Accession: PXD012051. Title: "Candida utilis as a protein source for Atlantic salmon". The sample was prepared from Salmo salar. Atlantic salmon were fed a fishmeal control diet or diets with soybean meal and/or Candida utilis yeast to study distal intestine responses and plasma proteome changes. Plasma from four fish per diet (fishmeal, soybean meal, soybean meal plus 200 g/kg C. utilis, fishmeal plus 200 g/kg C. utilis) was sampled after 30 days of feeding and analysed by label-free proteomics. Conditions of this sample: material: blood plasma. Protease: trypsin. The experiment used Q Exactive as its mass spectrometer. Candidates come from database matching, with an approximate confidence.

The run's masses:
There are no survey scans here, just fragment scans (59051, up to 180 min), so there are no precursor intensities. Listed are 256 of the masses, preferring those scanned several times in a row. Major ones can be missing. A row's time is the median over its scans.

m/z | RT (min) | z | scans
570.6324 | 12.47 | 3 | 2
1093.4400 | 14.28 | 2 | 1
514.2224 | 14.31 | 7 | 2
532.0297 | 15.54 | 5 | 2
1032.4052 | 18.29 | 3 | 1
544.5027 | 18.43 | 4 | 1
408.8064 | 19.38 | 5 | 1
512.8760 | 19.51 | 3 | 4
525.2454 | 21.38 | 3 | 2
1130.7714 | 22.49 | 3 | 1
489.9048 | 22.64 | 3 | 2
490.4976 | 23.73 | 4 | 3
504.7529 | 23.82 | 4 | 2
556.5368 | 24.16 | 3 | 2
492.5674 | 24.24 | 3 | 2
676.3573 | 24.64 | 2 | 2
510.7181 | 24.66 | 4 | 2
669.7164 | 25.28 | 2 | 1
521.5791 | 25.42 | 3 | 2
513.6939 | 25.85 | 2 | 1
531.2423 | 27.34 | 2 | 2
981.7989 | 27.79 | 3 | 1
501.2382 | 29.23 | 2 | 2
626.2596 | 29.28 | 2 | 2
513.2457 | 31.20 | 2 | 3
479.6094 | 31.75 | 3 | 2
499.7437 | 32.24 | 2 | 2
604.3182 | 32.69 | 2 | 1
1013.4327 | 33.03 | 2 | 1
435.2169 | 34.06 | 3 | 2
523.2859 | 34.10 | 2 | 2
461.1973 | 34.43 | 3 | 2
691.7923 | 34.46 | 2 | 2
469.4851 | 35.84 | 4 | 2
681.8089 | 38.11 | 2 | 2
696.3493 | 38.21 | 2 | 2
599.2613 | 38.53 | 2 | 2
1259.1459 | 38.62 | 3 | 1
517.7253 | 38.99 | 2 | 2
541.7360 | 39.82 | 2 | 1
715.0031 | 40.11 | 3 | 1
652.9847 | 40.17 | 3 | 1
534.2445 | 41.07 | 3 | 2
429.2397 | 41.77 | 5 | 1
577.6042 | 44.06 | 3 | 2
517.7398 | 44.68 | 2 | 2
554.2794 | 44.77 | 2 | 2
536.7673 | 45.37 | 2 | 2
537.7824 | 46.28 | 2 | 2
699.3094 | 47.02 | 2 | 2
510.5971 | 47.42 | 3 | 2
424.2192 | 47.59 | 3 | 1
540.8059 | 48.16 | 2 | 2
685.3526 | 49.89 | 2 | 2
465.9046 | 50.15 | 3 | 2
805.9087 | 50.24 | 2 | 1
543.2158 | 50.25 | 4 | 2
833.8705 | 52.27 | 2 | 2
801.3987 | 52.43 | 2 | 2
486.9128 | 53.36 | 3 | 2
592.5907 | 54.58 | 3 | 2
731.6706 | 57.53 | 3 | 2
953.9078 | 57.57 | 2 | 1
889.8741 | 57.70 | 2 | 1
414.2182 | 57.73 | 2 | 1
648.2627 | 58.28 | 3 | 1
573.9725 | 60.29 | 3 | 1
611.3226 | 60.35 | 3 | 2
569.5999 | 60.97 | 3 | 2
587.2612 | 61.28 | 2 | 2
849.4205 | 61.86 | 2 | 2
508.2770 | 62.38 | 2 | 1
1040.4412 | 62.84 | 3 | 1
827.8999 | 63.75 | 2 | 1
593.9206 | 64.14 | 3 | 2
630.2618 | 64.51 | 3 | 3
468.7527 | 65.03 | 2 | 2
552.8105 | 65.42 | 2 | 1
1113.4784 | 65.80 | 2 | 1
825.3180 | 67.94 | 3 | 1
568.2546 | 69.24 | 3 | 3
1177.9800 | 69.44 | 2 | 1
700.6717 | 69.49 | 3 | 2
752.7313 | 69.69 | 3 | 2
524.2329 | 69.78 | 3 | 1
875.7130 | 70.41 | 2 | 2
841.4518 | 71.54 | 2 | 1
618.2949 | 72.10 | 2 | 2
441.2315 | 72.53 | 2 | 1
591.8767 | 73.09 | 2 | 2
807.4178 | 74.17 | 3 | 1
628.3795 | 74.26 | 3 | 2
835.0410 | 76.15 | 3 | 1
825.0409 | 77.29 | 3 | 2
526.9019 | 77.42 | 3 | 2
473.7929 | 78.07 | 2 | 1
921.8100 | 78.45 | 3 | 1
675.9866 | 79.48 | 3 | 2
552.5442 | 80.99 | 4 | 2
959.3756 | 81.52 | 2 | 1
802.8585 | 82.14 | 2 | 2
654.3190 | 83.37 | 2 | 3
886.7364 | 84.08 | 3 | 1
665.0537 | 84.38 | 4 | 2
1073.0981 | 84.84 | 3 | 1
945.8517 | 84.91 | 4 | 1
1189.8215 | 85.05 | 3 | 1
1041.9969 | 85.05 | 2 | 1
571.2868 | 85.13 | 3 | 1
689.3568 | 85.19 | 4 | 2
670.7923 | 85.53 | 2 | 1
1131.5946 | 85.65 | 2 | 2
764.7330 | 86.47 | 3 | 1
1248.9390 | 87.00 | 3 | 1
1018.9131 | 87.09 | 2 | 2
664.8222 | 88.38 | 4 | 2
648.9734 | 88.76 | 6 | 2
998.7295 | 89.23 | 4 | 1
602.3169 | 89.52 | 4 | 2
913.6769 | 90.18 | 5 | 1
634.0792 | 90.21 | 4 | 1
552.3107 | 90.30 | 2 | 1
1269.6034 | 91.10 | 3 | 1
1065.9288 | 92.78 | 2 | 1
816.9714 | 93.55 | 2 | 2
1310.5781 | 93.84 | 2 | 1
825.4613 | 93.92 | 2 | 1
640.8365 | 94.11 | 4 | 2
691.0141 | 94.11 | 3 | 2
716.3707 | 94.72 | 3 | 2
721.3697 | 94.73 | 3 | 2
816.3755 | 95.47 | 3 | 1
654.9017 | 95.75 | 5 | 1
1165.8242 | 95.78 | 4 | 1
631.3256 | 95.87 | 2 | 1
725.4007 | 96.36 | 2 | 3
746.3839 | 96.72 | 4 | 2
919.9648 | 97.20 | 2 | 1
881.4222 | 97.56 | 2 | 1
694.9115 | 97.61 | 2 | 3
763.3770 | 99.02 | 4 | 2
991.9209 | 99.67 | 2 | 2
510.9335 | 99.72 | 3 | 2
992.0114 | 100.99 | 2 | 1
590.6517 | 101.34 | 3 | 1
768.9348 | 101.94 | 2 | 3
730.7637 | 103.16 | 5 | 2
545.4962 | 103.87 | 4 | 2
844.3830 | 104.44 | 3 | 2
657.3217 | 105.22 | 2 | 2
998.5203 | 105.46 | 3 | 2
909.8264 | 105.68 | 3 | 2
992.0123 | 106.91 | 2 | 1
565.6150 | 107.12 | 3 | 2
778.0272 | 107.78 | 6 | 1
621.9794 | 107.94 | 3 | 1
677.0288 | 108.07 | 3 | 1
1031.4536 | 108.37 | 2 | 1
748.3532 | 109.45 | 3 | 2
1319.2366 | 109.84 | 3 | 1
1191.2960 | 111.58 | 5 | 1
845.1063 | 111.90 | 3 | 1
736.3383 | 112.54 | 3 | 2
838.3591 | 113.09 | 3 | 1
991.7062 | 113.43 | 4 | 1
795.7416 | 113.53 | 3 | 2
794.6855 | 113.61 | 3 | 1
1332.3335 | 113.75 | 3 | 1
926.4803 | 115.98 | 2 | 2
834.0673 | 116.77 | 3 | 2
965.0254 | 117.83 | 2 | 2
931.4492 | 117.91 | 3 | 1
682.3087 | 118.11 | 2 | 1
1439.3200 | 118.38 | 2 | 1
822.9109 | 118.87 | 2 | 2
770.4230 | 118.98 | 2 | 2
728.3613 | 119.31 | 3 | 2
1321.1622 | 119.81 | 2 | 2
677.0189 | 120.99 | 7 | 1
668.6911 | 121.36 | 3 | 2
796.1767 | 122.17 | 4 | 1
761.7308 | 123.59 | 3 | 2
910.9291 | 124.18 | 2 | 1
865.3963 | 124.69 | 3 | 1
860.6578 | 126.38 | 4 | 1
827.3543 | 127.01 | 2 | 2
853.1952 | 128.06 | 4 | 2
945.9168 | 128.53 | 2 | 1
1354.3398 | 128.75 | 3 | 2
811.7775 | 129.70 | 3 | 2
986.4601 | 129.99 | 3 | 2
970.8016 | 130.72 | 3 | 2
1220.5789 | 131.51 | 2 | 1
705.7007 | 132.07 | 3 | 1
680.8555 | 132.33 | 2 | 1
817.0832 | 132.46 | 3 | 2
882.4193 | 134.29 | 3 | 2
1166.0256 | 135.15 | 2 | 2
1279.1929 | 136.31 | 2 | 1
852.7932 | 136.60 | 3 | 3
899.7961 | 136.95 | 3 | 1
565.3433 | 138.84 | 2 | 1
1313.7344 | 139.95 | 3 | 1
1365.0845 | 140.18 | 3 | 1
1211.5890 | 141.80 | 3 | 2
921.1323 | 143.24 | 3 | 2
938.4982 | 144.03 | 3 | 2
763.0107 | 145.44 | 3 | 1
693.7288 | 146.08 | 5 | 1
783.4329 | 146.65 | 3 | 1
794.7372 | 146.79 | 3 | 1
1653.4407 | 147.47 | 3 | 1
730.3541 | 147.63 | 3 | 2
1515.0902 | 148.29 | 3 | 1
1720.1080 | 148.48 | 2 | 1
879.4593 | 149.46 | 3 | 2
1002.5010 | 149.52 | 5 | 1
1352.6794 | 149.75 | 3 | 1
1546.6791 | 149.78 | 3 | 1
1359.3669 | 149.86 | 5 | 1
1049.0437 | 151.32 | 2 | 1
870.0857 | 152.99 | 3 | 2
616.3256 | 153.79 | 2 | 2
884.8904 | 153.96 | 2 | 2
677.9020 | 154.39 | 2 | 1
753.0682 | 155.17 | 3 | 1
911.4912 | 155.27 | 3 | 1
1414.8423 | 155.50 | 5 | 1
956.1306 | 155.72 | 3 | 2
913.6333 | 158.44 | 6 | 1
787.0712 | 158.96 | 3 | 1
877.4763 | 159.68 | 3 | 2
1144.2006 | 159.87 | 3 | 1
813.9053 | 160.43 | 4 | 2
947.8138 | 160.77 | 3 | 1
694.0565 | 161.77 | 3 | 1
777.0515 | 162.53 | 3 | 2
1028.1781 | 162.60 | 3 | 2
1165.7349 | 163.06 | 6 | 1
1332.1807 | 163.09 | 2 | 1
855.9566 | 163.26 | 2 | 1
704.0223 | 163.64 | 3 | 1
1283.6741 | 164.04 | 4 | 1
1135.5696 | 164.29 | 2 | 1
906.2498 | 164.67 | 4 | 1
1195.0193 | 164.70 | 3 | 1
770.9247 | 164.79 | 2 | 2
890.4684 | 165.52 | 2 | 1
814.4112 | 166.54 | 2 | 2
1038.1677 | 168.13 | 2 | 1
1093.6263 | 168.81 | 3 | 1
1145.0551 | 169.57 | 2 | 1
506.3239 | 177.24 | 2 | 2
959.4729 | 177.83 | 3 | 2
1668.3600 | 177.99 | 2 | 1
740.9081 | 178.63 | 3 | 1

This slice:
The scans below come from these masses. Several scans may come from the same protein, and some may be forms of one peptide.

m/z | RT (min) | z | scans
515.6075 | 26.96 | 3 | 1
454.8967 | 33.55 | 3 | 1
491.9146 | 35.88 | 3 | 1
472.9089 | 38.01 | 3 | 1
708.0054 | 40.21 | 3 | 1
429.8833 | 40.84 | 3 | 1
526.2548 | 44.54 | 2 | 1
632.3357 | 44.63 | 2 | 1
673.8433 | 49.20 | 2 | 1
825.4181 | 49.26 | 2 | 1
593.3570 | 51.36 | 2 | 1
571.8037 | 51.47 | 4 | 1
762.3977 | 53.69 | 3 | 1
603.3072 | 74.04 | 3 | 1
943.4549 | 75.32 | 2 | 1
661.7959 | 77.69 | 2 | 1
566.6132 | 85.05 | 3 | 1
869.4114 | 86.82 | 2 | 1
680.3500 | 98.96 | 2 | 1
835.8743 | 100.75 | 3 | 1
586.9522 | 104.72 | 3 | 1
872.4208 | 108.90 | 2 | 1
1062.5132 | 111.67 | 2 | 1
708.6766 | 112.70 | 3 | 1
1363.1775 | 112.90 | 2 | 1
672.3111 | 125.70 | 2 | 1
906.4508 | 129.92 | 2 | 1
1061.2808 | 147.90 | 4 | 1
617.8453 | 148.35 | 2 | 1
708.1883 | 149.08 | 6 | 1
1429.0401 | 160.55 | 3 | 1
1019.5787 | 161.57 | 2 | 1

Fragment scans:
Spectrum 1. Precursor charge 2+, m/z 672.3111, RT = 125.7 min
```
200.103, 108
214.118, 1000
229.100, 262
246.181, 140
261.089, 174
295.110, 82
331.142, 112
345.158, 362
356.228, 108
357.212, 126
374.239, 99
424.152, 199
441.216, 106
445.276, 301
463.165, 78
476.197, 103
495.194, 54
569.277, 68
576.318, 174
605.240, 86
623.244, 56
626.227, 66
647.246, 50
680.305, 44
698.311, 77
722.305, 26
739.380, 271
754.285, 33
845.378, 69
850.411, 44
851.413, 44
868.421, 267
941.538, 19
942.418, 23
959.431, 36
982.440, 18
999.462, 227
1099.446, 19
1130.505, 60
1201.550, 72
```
Best match: [Carbamyl]-VAMMEYMAQVK
Assignment confidence: 0.90
Marked peaks: 214.12 = b2 | 345.16 = b3 | 445.28 = y4 | 739.38 = y6 | 868.42 = y7 | 999.46 = y8 | 424.15 = internal MEY | 261.09 = internal ME | 576.32 = y5 | 246.18 = y2 | 357.21 = y3-NH3 | 331.14 = internal MAQ | 356.23 = y3-H2O | 200.10 = internal AQ | 476.20 = b4 | 374.24 = y3 | 605.24 = b5 | 295.11 = internal YM | 463.17 = internal AMME | 1201.55 = y10 | 1130.51 = y9 | 851.41 = y7-H2O M+1 | 850.41 = y7-H2O | 982.44 = y8-NH3

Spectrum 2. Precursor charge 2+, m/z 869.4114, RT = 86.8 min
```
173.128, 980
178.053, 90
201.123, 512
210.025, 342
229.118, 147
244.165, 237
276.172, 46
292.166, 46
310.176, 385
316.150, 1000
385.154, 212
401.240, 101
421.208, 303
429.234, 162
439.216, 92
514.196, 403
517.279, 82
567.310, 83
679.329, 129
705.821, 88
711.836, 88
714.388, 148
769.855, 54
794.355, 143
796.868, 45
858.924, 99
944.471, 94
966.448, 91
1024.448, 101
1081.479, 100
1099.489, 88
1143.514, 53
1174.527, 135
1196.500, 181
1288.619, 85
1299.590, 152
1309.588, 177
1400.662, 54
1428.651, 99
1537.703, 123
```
Best match: SIDLLDDTEFKEYK with a sodium ion in place of a proton (+21.982 Da); the site is not settled
Assignment confidence: 0.90
Marked peaks: 316.15 = b3 | 173.13 = a2 | 201.12 = b2 | 310.18 = y2 | 421.21 = y3-H2O | 1196.50 = y9 | 1309.59 = y10 | 429.23 = b4 | 1299.59 = b11 | 714.39 = y5 | 229.12 = internal ID | 794.36 = b7 | 679.33 = b6 | 1537.70 = y12 | 401.24 = a4 | 1024.45 = b9 | 1428.65 = b12 | 944.47 = y7 | 439.22 = y3 | 705.82 = b12-H2O²⁺ | 711.84 = y11²⁺ | 567.31 = y4 | 1400.66 = a12 | 292.17 = y2-H2O | 276.17 = internal FK

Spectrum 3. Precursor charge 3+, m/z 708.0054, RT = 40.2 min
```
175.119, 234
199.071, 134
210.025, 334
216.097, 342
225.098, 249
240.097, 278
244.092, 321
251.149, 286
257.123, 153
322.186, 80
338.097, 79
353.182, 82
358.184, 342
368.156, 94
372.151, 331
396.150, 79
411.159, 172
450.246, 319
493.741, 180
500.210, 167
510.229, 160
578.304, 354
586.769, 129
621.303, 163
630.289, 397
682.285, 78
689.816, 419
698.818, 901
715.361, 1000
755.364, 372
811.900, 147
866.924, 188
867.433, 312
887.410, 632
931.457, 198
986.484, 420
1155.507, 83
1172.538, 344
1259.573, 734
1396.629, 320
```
Best match: NEQQIIHSGEVGDHQQFR
Assignment confidence: 0.99
Marked peaks: 715.36 = y5 | 698.82 = y12²⁺ | 1259.57 = y11 | 887.41 = y7 | 986.48 = y8 | 689.82 = y12-H2O²⁺ | 630.29 = y11²⁺ | 755.36 = y13²⁺ | 578.30 = y4 | 1172.54 = y10 | 358.18 = y5²⁺ | 216.10 = a2 | 372.15 = b3 | 244.09 = b2 | 1396.63 = y12 | 450.25 = y3 | 867.43 = y15-H2O²⁺ M+1 | 251.15 = internal IH | 225.10 = internal HS | 175.12 = y1 | 866.92 = y15-H2O²⁺ | 493.74 = y8²⁺ | 411.16 = internal HSGE | 500.21 = b4 | 257.12 = internal QQ | 811.90 = y14²⁺ | 586.77 = y10²⁺ | 1155.51 = y10-NH3 | 322.19 = y2

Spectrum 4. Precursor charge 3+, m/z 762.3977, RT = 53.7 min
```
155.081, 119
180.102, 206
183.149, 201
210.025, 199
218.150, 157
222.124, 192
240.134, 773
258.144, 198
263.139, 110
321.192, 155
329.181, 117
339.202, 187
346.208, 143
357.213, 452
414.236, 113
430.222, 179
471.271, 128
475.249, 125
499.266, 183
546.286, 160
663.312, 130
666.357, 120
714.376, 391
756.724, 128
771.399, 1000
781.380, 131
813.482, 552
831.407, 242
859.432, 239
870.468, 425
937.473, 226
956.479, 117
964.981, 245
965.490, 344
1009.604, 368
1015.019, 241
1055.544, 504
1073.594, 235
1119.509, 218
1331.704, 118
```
Best match: EKVGPLTN[Deamidated]DFKGQVGPAAEQAK
Assignment confidence: 0.85
Runners-up: another sequence or form - 0.15
Marked peaks: 771.40 = y8 | 240.13 = b2-H2O | 1055.54 = y11 | 357.21 = b3 | 870.47 = y9 | 714.38 = y7 | 965.49 = y19²⁺ M+1 | 964.98 = y19²⁺ | 831.41 = y16²⁺ | 258.14 = b2 | 339.20 = b3-H2O | 546.29 = y5 | 218.15 = y2 | 346.21 = y3 | 756.72 = parent-NH3³⁺ | 475.25 = y4 | 155.08 = internal GP | 956.48 = y19-NH3²⁺ | 329.18 = y3-NH3 | 414.24 = b4

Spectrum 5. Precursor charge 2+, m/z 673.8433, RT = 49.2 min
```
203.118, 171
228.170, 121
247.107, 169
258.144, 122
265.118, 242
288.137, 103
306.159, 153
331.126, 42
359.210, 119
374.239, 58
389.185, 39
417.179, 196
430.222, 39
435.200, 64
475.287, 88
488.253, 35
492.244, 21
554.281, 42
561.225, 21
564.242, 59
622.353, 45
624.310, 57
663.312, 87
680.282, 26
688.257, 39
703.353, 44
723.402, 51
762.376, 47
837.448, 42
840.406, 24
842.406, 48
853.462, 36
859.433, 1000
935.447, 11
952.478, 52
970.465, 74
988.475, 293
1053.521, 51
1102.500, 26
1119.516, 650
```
Best match: VKMEPVVEEMR
Assignment confidence: 0.99
Marked peaks: 859.43 = y7 | 1119.52 = y9 | 988.48 = y8 | 306.16 = y2 | 228.17 = b2 | 359.21 = b3 | 663.31 = y5 | 970.47 = y8-H2O | 435.20 = y3 | 564.24 = y4 | 624.31 = y10²⁺ | 842.41 = y7-NH3 | 762.38 = y6 | 554.28 = internal PVVEE | 430.22 = y7²⁺ | 389.19 = internal KME | 488.25 = b4
Apparently also in the isolation window: EYTDNTFTVQK [z=2] - 374.24 = y3 | 475.29 = y4 | 622.35 = y5 | 723.40 = y6 | 837.45 = y7 | 1053.52 = y9

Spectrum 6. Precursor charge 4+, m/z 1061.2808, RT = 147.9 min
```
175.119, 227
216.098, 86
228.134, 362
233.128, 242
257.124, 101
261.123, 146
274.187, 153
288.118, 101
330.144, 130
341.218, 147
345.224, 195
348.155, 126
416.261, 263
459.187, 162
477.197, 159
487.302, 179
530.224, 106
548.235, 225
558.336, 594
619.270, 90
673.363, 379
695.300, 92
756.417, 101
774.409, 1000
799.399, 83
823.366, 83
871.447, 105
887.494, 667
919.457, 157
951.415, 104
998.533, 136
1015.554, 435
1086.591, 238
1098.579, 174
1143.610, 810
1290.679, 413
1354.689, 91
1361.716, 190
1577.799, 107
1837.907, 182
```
Best match: VQLSQSLDNLQQYAQTTSQSLAPYSEAFGAQLTDAAAAVR
Assignment confidence: 0.99
Marked peaks: 774.41 = y8 | 1143.61 = y12 | 887.49 = y9 | 558.34 = y6 | 1015.55 = y10 | 1290.68 = y13 | 673.36 = y7 | 228.13 = b2 | 416.26 = y4 | 233.13 = internal PY-CO | 1086.59 = y11 | 175.12 = y1 | 548.24 = internal PYSEA | 345.22 = y3 | 1361.72 = y14 | 1837.91 = y18 | 487.30 = y5 | 1098.58 = b10 | 477.20 = internal PYSE | 919.46 = y18²⁺ | 274.19 = y2 | 341.22 = b3 | 261.12 = internal PY | 998.53 = y10-NH3 | 330.14 = internal PYS-H2O | 348.16 = internal PYS | 1577.80 = y16 | 871.45 = b8 | 257.12 = internal QQ | 756.42 = b7 | 288.12 = internal SEA | 695.30 = internal PYSEAF | 1354.69 = b12 | 216.10 = internal SQ

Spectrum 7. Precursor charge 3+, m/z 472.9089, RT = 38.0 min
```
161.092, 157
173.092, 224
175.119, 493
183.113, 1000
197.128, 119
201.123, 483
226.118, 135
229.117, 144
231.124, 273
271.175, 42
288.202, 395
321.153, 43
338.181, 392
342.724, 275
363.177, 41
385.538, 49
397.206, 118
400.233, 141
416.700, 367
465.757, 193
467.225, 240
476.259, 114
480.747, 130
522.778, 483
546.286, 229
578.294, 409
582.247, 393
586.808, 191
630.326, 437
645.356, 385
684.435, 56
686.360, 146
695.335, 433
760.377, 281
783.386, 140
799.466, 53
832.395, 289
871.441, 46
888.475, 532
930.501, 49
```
Best match: EVLDKHIDEYR
Assignment confidence: 0.99
Marked peaks: 175.12 = y1 | 201.12 = a2 | 695.34 = y5 | 582.25 = y4 | 338.18 = y2 | 416.70 = y6²⁺ | 832.40 = y6 | 467.23 = y3 | 229.12 = b2 | 480.75 = y7²⁺ | 321.15 = y2-NH3

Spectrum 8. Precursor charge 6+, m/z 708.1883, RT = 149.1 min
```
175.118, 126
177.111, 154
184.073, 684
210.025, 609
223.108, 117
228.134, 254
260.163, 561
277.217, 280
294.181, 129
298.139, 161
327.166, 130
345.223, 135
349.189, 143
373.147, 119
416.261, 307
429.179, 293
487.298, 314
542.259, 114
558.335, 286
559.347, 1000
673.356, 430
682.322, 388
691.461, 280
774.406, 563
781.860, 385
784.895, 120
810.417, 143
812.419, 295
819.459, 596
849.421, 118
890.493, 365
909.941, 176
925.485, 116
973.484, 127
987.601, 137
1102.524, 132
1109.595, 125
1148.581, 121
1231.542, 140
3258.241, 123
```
Best match: VQLSQSLDNLQQYAQTTSQSLAPYSEAFGAQLTDAAAAVR selected as M+2
Assignment confidence: 0.20
Runners-up: VQLSQSLDN[Deamidated]LQQYAQTTSQSLAPYSEAFGAQLTDAAAAVR selected as M+1 - 0.15; VQLSQSLDNLQ[Deamidated]QYAQTTSQSLAPYSEAFGAQLTDAAAAVR selected as M+1 - 0.05; VQLSQ[Deamidated]SLDNLQQYAQTTSQSLAPYSEAFGAQLTDAAAAVR selected as M+1 - 0.05; another sequence or form - 0.55
Marked peaks, taking the likeliest candidate: 774.41 = y8 | 673.36 = y7 | 487.30 = y5 | 416.26 = y4 | 558.34 = y6 | 228.13 = b2 | 345.22 = y3 | 175.12 = y1

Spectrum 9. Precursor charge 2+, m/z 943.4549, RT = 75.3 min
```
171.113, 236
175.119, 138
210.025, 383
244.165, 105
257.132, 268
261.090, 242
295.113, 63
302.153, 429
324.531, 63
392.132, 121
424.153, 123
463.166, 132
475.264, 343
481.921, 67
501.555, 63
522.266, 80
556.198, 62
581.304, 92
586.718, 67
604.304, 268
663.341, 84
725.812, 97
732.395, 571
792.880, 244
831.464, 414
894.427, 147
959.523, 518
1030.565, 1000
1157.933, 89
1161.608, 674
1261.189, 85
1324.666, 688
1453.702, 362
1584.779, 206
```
Best match: VAMMEYMAQVKETAQR
Assignment confidence: 0.99
Marked peaks: 1030.57 = y9 | 1324.67 = y11 | 1161.61 = y10 | 732.40 = y6 | 959.52 = y8 | 302.15 = b3 | 831.46 = y7 | 1453.70 = y12 | 475.26 = y4 | 604.30 = y5 | 792.88 = y13²⁺ | 261.09 = internal ME | 171.11 = b2 | 175.12 = y1 | 463.17 = internal AMME | 424.15 = internal MEY | 392.13 = internal MME | 581.30 = y10²⁺ | 295.11 = internal YM

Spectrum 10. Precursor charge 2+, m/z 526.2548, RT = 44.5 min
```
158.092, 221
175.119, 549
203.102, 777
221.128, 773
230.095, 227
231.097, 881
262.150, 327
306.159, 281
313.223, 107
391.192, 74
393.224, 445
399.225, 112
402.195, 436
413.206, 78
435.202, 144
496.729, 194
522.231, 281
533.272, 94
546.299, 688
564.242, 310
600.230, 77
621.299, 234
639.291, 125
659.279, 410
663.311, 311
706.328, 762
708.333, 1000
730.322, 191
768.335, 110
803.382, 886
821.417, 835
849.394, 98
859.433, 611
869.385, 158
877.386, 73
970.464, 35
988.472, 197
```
Best match: TEISVMESR
Assignment confidence: 0.90
Marked peaks: 708.33 = y6 | 231.10 = b2 | 821.42 = y7 | 203.10 = a2 | 175.12 = y1 | 262.15 = y2 | 522.23 = y4 | 621.30 = y5 | 158.09 = y1-NH3 | 413.21 = b4-H2O | 391.19 = y3

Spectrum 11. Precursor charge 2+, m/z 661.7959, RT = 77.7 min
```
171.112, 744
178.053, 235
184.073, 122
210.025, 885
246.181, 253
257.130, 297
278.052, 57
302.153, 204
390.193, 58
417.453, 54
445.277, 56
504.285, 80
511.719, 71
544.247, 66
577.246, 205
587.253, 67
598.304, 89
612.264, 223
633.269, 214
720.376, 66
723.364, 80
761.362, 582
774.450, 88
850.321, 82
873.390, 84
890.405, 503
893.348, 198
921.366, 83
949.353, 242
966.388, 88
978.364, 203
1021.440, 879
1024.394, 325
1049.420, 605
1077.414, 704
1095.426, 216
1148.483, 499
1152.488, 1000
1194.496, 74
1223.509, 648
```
Best match: none found

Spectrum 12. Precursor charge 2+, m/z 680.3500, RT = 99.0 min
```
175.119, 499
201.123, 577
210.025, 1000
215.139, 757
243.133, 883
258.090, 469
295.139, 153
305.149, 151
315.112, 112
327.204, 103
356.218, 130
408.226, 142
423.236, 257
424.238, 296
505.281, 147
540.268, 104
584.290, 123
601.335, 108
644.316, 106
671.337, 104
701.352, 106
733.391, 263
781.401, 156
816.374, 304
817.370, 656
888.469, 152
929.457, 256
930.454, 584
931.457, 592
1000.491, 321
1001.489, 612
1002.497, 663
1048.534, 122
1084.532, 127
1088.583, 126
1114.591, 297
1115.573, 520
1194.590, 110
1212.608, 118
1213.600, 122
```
Best match: no peptide assigned

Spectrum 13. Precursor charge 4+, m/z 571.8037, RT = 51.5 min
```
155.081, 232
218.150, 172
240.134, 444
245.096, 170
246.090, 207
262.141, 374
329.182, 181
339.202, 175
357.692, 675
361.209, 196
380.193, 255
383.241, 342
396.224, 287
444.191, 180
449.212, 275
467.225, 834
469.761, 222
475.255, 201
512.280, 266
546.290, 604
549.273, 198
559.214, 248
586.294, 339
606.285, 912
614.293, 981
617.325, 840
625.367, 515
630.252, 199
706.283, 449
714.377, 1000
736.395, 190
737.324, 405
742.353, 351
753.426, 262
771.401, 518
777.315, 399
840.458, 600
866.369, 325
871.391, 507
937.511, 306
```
Relative to scan 4, the neutral mass is about 0.99 Da lighter. The peaks in common include scan 4's y2, y4, y5, y7 and y8.
Best match: EKVGPLTNDFKGQVGPAAEQAK
Assignment confidence: 0.90
Marked peaks: 714.38 = y7 | 617.33 = y6 | 357.69 = y7²⁺ | 546.29 = y5 | 771.40 = y8 | 240.13 = b2-H2O | 396.22 = b4-H2O | 475.26 = y4 | 329.18 = y3-NH3 | 339.20 = b3-H2O | 218.15 = y2

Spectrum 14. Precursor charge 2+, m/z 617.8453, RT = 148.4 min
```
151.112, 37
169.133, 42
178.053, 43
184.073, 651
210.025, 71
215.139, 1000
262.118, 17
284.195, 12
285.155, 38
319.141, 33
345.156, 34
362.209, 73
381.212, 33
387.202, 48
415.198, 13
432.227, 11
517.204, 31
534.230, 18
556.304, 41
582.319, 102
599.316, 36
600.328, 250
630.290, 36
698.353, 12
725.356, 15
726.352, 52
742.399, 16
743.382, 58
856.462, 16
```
Best match: NTFNGILLFPV
Assignment confidence: 0.85
Runners-up: another sequence or form - 0.15
Marked peaks: 215.14 = y2 | 362.21 = y3 | 743.38 = b7-NH3 | 285.16 = internal NGI | 630.29 = b6-NH3 | 345.16 = b3-H2O | 319.14 = internal FNG | 517.20 = b5-NH3 | 534.23 = b5 | 262.12 = internal FN | 856.46 = b8-NH3 | 742.40 = b7-H2O | 284.20 = internal GIL | 432.23 = internal FNGI

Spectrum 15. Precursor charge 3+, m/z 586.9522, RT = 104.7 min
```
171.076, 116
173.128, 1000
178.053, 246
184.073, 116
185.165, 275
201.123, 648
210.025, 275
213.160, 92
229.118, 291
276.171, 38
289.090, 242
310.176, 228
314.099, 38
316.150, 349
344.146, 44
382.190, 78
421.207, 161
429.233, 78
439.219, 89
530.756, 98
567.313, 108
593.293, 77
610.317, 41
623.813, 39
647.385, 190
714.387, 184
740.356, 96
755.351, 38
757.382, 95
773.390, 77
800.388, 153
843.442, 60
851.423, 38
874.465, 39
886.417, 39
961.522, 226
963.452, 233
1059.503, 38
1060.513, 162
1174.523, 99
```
Best match: unassigned

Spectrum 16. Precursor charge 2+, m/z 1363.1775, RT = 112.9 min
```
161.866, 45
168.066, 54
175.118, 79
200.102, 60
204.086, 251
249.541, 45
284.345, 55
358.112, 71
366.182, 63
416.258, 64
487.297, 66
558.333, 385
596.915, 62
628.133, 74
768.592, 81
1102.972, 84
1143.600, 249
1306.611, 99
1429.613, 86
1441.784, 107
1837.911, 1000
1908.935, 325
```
Compared with scan 6, the neutral mass is about 1516.75 Da lighter. Shared peaks include scan 6's y1, y4, y5, y6, y12 and y18.
Best match: AQTTSQSLAPYSEAFGAQLTDAAAAVR
Assignment confidence: 0.90
Marked peaks: 1837.91 = y18 | 558.33 = y6 | 1908.94 = y19 | 1143.60 = y12 | 175.12 = y1 | 487.30 = y5 | 416.26 = y4 | 200.10 = b2

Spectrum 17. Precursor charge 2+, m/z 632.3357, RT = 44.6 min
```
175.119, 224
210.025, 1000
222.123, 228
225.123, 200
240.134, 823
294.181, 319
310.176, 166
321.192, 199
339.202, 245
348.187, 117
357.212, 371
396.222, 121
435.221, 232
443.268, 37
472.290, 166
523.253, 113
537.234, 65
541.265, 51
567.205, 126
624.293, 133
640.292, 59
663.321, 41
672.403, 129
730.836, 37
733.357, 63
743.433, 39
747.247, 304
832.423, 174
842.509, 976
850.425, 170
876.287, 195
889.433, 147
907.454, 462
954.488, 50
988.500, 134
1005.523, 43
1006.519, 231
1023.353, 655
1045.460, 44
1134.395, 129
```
Best match: EKVGP[Oxidation]LTNDFK
Assignment confidence: 0.60
Runners-up: another sequence or form - 0.40
Marked peaks: 240.13 = b2-H2O | 907.45 = y8 | 357.21 = b3 | 294.18 = y2 | 339.20 = b3-H2O | 1006.52 = y9 | 832.42 = y7-H2O | 850.43 = y7 | 889.43 = y8-H2O | 988.50 = y9-H2O | 624.29 = y5 | 396.22 = b4-H2O | 523.25 = y4

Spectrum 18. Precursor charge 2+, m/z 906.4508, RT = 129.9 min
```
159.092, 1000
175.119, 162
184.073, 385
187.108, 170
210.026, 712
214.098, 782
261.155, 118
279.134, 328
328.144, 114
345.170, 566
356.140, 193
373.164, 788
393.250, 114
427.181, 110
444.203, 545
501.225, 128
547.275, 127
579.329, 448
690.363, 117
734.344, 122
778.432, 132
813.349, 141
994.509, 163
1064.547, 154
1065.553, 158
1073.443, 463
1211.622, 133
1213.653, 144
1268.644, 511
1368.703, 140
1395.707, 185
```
Best match: WWAVGFATNAQWFVK selected as M+1
Assignment confidence: 0.15
Runners-up: WWAVGFATN[Deamidated]AQWFVK - 0.15; another sequence or form - 0.70
Marked peaks, taking the likeliest candidate: 159.09 = W immonium | 373.16 = b2 | 345.17 = a2 | 444.20 = b3 | 1268.64 = y11 | 579.33 = y4 | 1065.55 = y9 M+1 | 1064.55 = y9 | 1211.62 = y10 | 778.43 = y6 | 690.36 = y5-NH3 | 393.25 = y3

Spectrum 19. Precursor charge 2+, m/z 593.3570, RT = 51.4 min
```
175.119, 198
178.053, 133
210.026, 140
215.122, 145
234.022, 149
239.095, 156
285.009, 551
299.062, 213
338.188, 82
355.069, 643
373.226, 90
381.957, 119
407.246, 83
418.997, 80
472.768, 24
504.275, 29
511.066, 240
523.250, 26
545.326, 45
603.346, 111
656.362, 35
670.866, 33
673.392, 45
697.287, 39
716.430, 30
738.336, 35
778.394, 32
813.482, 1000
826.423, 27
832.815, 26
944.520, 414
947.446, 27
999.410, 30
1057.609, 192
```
Best match: KLMPIVETVR
Assignment confidence: 0.99
Marked peaks: 813.48 = y7 | 944.52 = y8 | 175.12 = y1 | 1057.61 = y9 | 603.35 = y5 | 373.23 = b3 | 407.25 = y7²⁺ | 716.43 = y6 | 504.28 = y4 | 472.77 = y8²⁺

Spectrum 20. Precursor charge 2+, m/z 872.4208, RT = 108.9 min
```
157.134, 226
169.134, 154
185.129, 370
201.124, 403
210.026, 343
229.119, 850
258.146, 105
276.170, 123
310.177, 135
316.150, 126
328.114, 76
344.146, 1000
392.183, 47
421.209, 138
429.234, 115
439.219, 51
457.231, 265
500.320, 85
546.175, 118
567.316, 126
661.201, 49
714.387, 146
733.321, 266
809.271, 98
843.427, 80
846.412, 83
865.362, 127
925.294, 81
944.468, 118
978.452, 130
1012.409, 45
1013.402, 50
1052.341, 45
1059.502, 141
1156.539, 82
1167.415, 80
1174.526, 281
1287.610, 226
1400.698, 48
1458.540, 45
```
Relative to scan 2, the neutral mass is about 6.02 Da heavier. The peaks in common include that scan's y2, y3, y4, y5 and y7.
Best match: [Formyl]-SIDLLDDTEFKEYK
Assignment confidence: 0.60
Runners-up: S[Formyl]IDLLDDTEFKEYK - 0.25; another sequence or form - 0.15
Marked peaks, taking the likeliest candidate: 344.15 = b3 | 229.12 = b2 | 201.12 = a2 | 1174.53 = y9 | 457.23 = b4 | 1287.61 = y10 | 714.39 = y5 | 1059.50 = y8 | 421.21 = y3-H2O | 310.18 = y2 | 567.32 = y4 | 316.15 = a3 | 276.17 = internal FK | 944.47 = y7 | 429.23 = a4 | 258.15 = internal KE | 843.43 = y6 | 439.22 = y3 | 1400.70 = y11

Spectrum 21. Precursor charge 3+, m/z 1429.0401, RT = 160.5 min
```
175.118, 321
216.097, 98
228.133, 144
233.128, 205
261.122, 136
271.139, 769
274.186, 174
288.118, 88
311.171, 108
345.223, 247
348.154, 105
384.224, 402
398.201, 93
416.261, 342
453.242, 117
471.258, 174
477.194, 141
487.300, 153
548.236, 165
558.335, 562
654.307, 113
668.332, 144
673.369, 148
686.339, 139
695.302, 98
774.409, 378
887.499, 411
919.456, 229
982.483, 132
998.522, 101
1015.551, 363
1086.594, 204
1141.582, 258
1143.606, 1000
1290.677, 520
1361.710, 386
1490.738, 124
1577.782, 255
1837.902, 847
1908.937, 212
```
Relative to scan 6, this peptide measures about 43.00 Da heavier. Shared peaks include that scan's y10, y11, y12, y13, y14, y16, y18 and y18²⁺. Moved by the same mass: scan 6's b2 to 271.14, b3 to 384.22, b10 to 1141.58.
Best match: [Carbamyl]-VQLSQSLDNLQQYAQTTSQSLAPYSEAFGAQLTDAAAAVR
Assignment confidence: 0.80
Runners-up: another sequence or form - 0.20
Marked peaks: 1143.61 = y12 | 1837.90 = y18 | 271.14 = b2 | 558.34 = y6 | 1290.68 = y13 | 887.50 = y9 | 384.22 = b3 | 1361.71 = y14 | 774.41 = y8 | 1015.55 = y10 | 416.26 = y4 | 175.12 = y1 | 1141.58 = b10 | 1577.78 = y16 | 345.22 = y3 | 919.46 = y18²⁺ | 1908.94 = y19 | 233.13 = internal PY-CO | 1086.59 = y11 | 471.26 = b4 | 274.19 = y2 | 548.24 = internal PYSEA | 487.30 = y5 | 673.37 = y7 | 668.33 = b6-H2O | 228.13 = internal NL | 477.19 = internal PYSE | 686.34 = b6 | 261.12 = internal PY | 453.24 = b4-H2O | 348.15 = internal PYS | 998.52 = y10-NH3 | 216.10 = internal SQ | 695.30 = internal PYSEAF | 288.12 = internal SEA

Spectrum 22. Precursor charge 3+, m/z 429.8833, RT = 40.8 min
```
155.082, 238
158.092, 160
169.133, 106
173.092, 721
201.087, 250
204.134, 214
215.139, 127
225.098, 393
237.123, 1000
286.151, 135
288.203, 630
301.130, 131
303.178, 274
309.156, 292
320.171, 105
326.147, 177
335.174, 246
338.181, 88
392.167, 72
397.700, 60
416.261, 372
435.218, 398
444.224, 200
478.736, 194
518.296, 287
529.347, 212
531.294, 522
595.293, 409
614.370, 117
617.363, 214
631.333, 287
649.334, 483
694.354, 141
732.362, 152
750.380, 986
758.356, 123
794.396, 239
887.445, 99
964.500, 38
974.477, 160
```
Best match: AELSHTMTELR
Assignment confidence: 0.99
Marked peaks: 750.38 = y6 | 173.09 = a2 | 288.20 = y2 | 649.33 = y5 | 435.22 = y7-H2O²⁺ | 225.10 = internal SH | 518.30 = y4 | 201.09 = b2 | 444.22 = y7²⁺ | 478.74 = y8-H2O²⁺ | 326.15 = internal SHT | 158.09 = y1-NH3 | 974.48 = y8 | 732.36 = y6-H2O | 320.17 = internal LSH-H2O | 887.45 = y7 | 338.18 = internal LSH

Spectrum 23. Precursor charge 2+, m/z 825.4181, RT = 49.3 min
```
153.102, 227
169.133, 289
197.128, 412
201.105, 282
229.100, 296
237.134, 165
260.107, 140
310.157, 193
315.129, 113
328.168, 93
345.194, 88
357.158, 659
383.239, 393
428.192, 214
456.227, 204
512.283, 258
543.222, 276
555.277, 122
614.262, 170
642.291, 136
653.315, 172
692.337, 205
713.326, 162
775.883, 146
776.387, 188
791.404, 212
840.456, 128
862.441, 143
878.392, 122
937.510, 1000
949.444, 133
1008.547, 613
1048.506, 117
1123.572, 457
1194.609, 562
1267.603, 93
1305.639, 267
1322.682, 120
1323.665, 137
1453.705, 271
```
Best match: VPMQADAPSQLEHVK
Assignment confidence: 0.99
Marked peaks: 937.51 = y8 | 357.16 = internal PMQ | 1008.55 = y9 | 1194.61 = y11 | 1123.57 = y10 | 197.13 = b2 | 383.24 = y3 | 229.10 = internal PM | 169.13 = a2 | 201.11 = internal PM-CO | 543.22 = internal PMQAD | 1453.71 = y13 | 1305.64 = y12-NH3 | 512.28 = y4 | 428.19 = internal PMQA | 692.34 = internal PSQLEH | 456.23 = b4 | 310.16 = b3-H2O | 776.39 = y14²⁺ M+1 | 614.26 = internal PMQADA | 237.13 = internal HV | 713.33 = b7 | 775.88 = y14²⁺ | 260.11 = internal MQ | 642.29 = b6 | 840.46 = y7 | 555.28 = internal PSQLE | 315.13 = internal QAD | 328.17 = b3 | 1267.60 = b12

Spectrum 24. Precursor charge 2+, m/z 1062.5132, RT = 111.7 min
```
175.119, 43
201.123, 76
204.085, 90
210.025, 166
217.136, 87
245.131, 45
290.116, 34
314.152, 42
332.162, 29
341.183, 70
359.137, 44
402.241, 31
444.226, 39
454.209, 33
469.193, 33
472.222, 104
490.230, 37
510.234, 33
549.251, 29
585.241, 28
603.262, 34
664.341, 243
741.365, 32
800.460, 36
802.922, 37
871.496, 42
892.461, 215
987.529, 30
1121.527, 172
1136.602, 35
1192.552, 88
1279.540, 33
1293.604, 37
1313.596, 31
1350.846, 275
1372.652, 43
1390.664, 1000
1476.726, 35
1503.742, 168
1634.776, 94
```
Best match: MGTSIMLPTAGGDLDISSAMR
Assignment confidence: 0.99
Marked peaks: 1390.66 = y14 | 664.34 = y6 | 892.46 = y8 | 1121.53 = y11 | 1503.74 = y15 | 472.22 = b5-H2O | 1634.78 = y16 | 1192.55 = y12 | 217.14 = internal IM-CO | 201.12 = internal SI | 245.13 = internal IM | 359.14 = b4-H2O | 175.12 = y1 | 1372.65 = y14-H2O | 314.15 = internal SIM-H2O | 1293.60 = y13 | 490.23 = b5 | 603.26 = b6-H2O | 290.12 = b3 | 332.16 = internal SIM

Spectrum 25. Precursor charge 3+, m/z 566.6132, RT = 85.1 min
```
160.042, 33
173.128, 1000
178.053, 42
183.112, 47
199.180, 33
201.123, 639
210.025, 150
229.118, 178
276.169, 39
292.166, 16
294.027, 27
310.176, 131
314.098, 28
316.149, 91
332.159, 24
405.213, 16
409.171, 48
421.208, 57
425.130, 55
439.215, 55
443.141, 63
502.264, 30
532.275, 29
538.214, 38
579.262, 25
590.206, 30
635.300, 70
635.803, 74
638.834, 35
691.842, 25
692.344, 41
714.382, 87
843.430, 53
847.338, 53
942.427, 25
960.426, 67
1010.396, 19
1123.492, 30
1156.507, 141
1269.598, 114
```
Best match: SIDLLD[Dehydrated]DTEFKEYK
Assignment confidence: 0.40
Runners-up: SIDLLDD[Dehydrated]TEFKEYK - 0.40; SIDLLDDT[Dehydrated]EFKEYK - 0.10
Marked peaks, taking the likeliest candidate: 173.13 = a2 | 201.12 = b2 | 229.12 = internal ID | 1156.51 = y9 | 310.18 = y2 | 1269.60 = y10 | 316.15 = b3 | 714.38 = y5 | 635.80 = y10²⁺ M+1 | 635.30 = y10²⁺ | 443.14 = internal D[Dehydrated]DTE | 421.21 = y3-H2O | 439.22 = y3 | 843.43 = y6 | 183.11 = b2-H2O | 692.34 = y11²⁺ M+1 | 276.17 = internal FK | 314.10 = internal D[Dehydrated]DT | 691.84 = y11²⁺ | 292.17 = y2-H2O | 405.21 = internal EFK

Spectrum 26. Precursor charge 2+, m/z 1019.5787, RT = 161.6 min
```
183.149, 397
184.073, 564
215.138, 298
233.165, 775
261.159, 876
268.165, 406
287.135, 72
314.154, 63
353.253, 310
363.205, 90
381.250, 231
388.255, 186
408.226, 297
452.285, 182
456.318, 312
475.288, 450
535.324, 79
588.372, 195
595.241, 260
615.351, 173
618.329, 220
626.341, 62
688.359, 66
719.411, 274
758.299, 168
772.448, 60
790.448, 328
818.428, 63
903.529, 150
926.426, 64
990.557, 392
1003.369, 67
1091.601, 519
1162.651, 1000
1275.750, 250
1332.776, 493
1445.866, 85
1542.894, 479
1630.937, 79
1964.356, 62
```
Best match: not identified

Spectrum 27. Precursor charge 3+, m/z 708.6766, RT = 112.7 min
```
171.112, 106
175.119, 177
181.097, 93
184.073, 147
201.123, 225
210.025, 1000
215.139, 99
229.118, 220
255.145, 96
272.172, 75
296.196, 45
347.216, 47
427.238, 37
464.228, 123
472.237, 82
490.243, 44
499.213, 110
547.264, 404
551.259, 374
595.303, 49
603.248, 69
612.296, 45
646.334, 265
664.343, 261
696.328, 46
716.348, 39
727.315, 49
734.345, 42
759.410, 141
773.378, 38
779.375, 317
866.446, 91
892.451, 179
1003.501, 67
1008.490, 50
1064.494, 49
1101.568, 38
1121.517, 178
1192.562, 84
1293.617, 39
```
The same neutral mass as scan 24, at another charge. Shared peaks include scan 24's b5, y1, y6, y8, y11, y12 and y13.
Best match: MGTSIMLPTAGGDLDISSAMR
Assignment confidence: 0.99
Marked peaks: 551.26 = y5 | 779.38 = y7 | 646.33 = y6-H2O | 664.34 = y6 | 892.45 = y8 | 1121.52 = y11 | 175.12 = y1 | 464.23 = y4 | 499.21 = internal PTAGGD | 1192.56 = y12 | 1003.50 = b10 | 1064.49 = y10 | 490.24 = b5 | 734.35 = b7 | 1293.62 = y13 | 716.35 = b7-H2O

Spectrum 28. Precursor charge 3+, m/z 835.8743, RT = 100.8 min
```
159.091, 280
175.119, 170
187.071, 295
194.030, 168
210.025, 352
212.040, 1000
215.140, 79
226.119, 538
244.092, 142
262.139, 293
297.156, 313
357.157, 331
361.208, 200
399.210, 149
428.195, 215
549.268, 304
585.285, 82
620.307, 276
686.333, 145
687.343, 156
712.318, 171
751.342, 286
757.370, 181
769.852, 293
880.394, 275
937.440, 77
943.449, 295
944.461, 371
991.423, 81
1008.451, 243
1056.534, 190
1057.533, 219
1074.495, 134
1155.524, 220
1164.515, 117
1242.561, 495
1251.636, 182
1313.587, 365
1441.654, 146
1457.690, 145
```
Best match: no confident match

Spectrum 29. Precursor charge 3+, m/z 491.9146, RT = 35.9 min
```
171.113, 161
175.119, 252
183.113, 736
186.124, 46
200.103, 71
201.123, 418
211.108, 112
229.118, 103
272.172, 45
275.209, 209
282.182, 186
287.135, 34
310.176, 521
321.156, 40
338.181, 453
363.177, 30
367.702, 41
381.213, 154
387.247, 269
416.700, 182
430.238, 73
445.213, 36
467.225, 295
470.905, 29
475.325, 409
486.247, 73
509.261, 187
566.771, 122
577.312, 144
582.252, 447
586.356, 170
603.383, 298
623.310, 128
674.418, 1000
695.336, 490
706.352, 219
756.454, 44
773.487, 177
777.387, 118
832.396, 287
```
Against scan 7, the neutral mass is about 57.02 Da heavier. Shared peaks include that scan's b2, y1, y2, y3, y4, y5, y6 and y6²⁺. Shifted by that mass, divided by the ion's charge: that scan's y7²⁺ to 509.26.
Best match: EVLDK[Carbamidomethyl]HIDEYR
Assignment confidence: 0.75
Runners-up: another sequence or form - 0.25
Marked peaks: 695.34 = y5 | 338.18 = y2 | 582.25 = y4 | 201.12 = a2 | 467.23 = y3 | 832.40 = y6 | 175.12 = y1 | 509.26 = y7²⁺ | 416.70 = y6²⁺ | 623.31 = y9²⁺ | 566.77 = y8²⁺ | 211.11 = b2-H2O | 229.12 = b2 | 486.25 = parent-NH3³⁺ | 321.16 = y2-NH3

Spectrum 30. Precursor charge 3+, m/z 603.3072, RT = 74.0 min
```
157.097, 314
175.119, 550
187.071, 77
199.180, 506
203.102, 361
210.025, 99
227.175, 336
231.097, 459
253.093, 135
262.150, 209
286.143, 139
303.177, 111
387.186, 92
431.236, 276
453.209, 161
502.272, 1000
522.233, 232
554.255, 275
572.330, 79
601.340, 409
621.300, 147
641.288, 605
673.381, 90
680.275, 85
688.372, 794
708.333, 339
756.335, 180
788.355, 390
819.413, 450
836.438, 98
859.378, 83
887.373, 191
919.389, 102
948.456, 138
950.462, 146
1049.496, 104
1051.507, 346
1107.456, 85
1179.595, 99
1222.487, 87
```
Against scan 10, this peptide measures about 756.40 Da heavier. The peaks in common include that scan's b2, y1, y2, y4, y5 and y6.
Best match: TEVEGLKTEISVMESR
Assignment confidence: 0.99
Marked peaks: 175.12 = y1 | 231.10 = b2 | 203.10 = a2 | 1051.51 = y9 | 708.33 = y6 | 522.23 = y4 | 262.15 = y2 | 621.30 = y5 | 950.46 = y8 | 1179.60 = y10

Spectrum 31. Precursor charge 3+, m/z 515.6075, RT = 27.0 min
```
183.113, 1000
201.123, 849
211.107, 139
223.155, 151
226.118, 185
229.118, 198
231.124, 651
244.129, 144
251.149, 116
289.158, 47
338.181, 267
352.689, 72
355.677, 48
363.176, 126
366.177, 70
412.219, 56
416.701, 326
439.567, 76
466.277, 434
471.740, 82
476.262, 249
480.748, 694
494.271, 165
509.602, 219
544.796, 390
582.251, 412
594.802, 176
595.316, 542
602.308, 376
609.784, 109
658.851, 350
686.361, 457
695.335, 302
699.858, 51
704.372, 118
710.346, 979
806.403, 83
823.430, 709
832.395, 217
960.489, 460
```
Compared with scan 7, this peptide measures about 128.10 Da heavier. Shared peaks include that scan's b2. Shifted by that mass: that scan's y2 to 466.28 (y3 here), y3 to 595.32 (y4 here), y4 to 710.35 (y5 here), y5 to 823.43 (y6 here), y6 to 960.49 (y7 here).
Best match: EVLDKHIDEYRK
Assignment confidence: 0.99
Marked peaks: 710.35 = y5 | 201.12 = a2 | 823.43 = y6 | 480.75 = y7²⁺ | 595.32 = y4 | 960.49 = y7 | 466.28 = y3 | 544.80 = y8²⁺ | 602.31 = y9²⁺ | 658.85 = y10²⁺ | 509.60 = parent-H2O³⁺ | 229.12 = b2 | 494.27 = internal LDKH | 223.16 = internal HI-CO | 244.13 = internal DK | 211.11 = b2-H2O | 704.37 = b6-H2O | 251.15 = internal HI | 806.40 = y6-NH3 | 471.74 = y7-H2O²⁺ | 439.57 = y10³⁺ | 352.69 = b6-H2O²⁺ | 366.18 = internal HID | 412.22 = y6²⁺ | 699.86 = b11²⁺ | 355.68 = y5²⁺ | 289.16 = y4-H2O²⁺

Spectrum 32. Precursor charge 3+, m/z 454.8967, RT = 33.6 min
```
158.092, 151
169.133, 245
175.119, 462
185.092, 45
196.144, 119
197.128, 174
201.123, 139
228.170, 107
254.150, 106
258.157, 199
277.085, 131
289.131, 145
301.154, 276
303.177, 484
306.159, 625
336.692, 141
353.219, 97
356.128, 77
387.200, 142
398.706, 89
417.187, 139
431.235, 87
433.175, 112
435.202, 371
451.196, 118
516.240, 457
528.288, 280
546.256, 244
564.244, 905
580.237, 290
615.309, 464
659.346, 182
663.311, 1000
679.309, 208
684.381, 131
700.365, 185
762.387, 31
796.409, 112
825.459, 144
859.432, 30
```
Relative to scan 5, the neutral mass is about 16.00 Da heavier. Recurring here: scan 5's b2, y2, y3, y4, y5, y6 and y7.
Best match: VKM[Oxidation]EPVVEEMR
Assignment confidence: 0.99
Marked peaks: 663.31 = y5 | 564.24 = y4 | 306.16 = y2 | 175.12 = y1 | 435.20 = y3 | 301.15 = b5²⁺ | 169.13 = internal PV-CO | 700.37 = b6 | 197.13 = internal PV | 158.09 = y1-NH3 | 289.13 = y2-NH3 | 417.19 = y3-H2O | 277.09 = internal M[Oxidation]E | 228.17 = b2 | 762.39 = y6 | 859.43 = y7

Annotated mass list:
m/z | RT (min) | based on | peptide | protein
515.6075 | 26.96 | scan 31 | EVLDKHIDEYRK | APOA1
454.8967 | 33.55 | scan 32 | VKM[Oxidation]EPVVEEMR | APOA1
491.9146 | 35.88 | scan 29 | EVLDK[Carbamidomethyl]HIDEYR (uncertain) | APOA1, if the peptide is right
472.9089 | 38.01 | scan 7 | EVLDKHIDEYR | APOA1
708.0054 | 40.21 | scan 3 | NEQQIIHSGEVGDHQQFR | Complement C1q-like protein 2 (A0A1S3LRM2)
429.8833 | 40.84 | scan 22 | AELSHTMTELR | Complement C1q-like protein 2 (A0A1S3LRM2)
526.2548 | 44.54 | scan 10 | TEISVMESR | Complement C1q-like protein 2 (A0A1S3LRM2)
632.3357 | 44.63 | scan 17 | EKVGP[Oxidation]LTNDFK (uncertain) | APOA1, if the peptide is right
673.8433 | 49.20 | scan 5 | VKMEPVVEEMR | APOA1
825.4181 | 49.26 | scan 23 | VPMQADAPSQLEHVK | APOA1
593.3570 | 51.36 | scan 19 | KLMPIVETVR | APOA1
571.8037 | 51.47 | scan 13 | EKVGPLTNDFKGQVGPAAEQAK | APOA1
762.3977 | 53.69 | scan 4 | EKVGPLTN[Deamidated]DFKGQVGPAAEQAK | APOA1
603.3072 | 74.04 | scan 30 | TEVEGLKTEISVMESR | Complement C1q-like protein 2 (A0A1S3LRM2)
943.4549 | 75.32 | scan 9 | VAMMEYMAQVKETAQR | APOA1
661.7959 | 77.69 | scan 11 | unassigned | -
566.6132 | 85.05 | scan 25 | SIDLLD[Dehydrated]DTEFKEYK (site uncertain) | APOA1
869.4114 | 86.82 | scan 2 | SIDLLDDTEFKEYK, carrying a sodium ion in place of a proton (+21.982 Da) at an undetermined site | APOA1
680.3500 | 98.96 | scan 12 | unassigned | -
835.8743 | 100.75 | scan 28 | unassigned | -
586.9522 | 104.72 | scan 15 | unassigned | -
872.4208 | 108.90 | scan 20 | [Formyl]-SIDLLDDTEFKEYK (site uncertain) | APOA1
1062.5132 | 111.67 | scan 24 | MGTSIMLPTAGGDLDISSAMR | LIPO
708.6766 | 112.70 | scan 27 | MGTSIMLPTAGGDLDISSAMR | LIPO
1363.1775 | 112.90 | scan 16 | AQTTSQSLAPYSEAFGAQLTDAAAAVR | APOA1
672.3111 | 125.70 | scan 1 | [Carbamyl]-VAMMEYMAQVK | APOA1
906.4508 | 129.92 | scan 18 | WWAVGFATNAQWFVK selected as M+1 (only a guess) | LIPO, if the peptide is right
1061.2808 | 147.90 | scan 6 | VQLSQSLDNLQQYAQTTSQSLAPYSEAFGAQLTDAAAAVR | APOA1
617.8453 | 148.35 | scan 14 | NTFNGILLFPV | Complement C1q-like protein 2 (A0A1S3LRM2)
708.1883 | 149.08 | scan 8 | VQLSQSLDNLQQYAQTTSQSLAPYSEAFGAQLTDAAAAVR selected as M+2 (only a guess) | APOA1, if the peptide is right
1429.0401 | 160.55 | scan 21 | [Carbamyl]-VQLSQSLDNLQQYAQTTSQSLAPYSEAFGAQLTDAAAAVR (uncertain) | APOA1, if the peptide is right
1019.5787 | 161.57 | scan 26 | unassigned | -

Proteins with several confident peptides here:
- Scans 1, 2, 4, 5, 6, 7, 9, 13, 16, 19, 20, 23, 25, 31 and 32: 11 peptides of Apolipoprotein A-I (APOA1, B5XBH3). These scans cover residues 19-103, 126-137, 159-169, 182-191 and 225-246 of its 262 residues. Scans 8, 17, 21 and 29 may belong here too.
- Scans 3, 10, 14, 22 and 30: 5 peptides of Complement C1q-like protein 2 (LOC106568124, A0A1S3LRM2). These scans cover residues 59-69, 73-88, 206-223 and 257-267 of its 267 residues.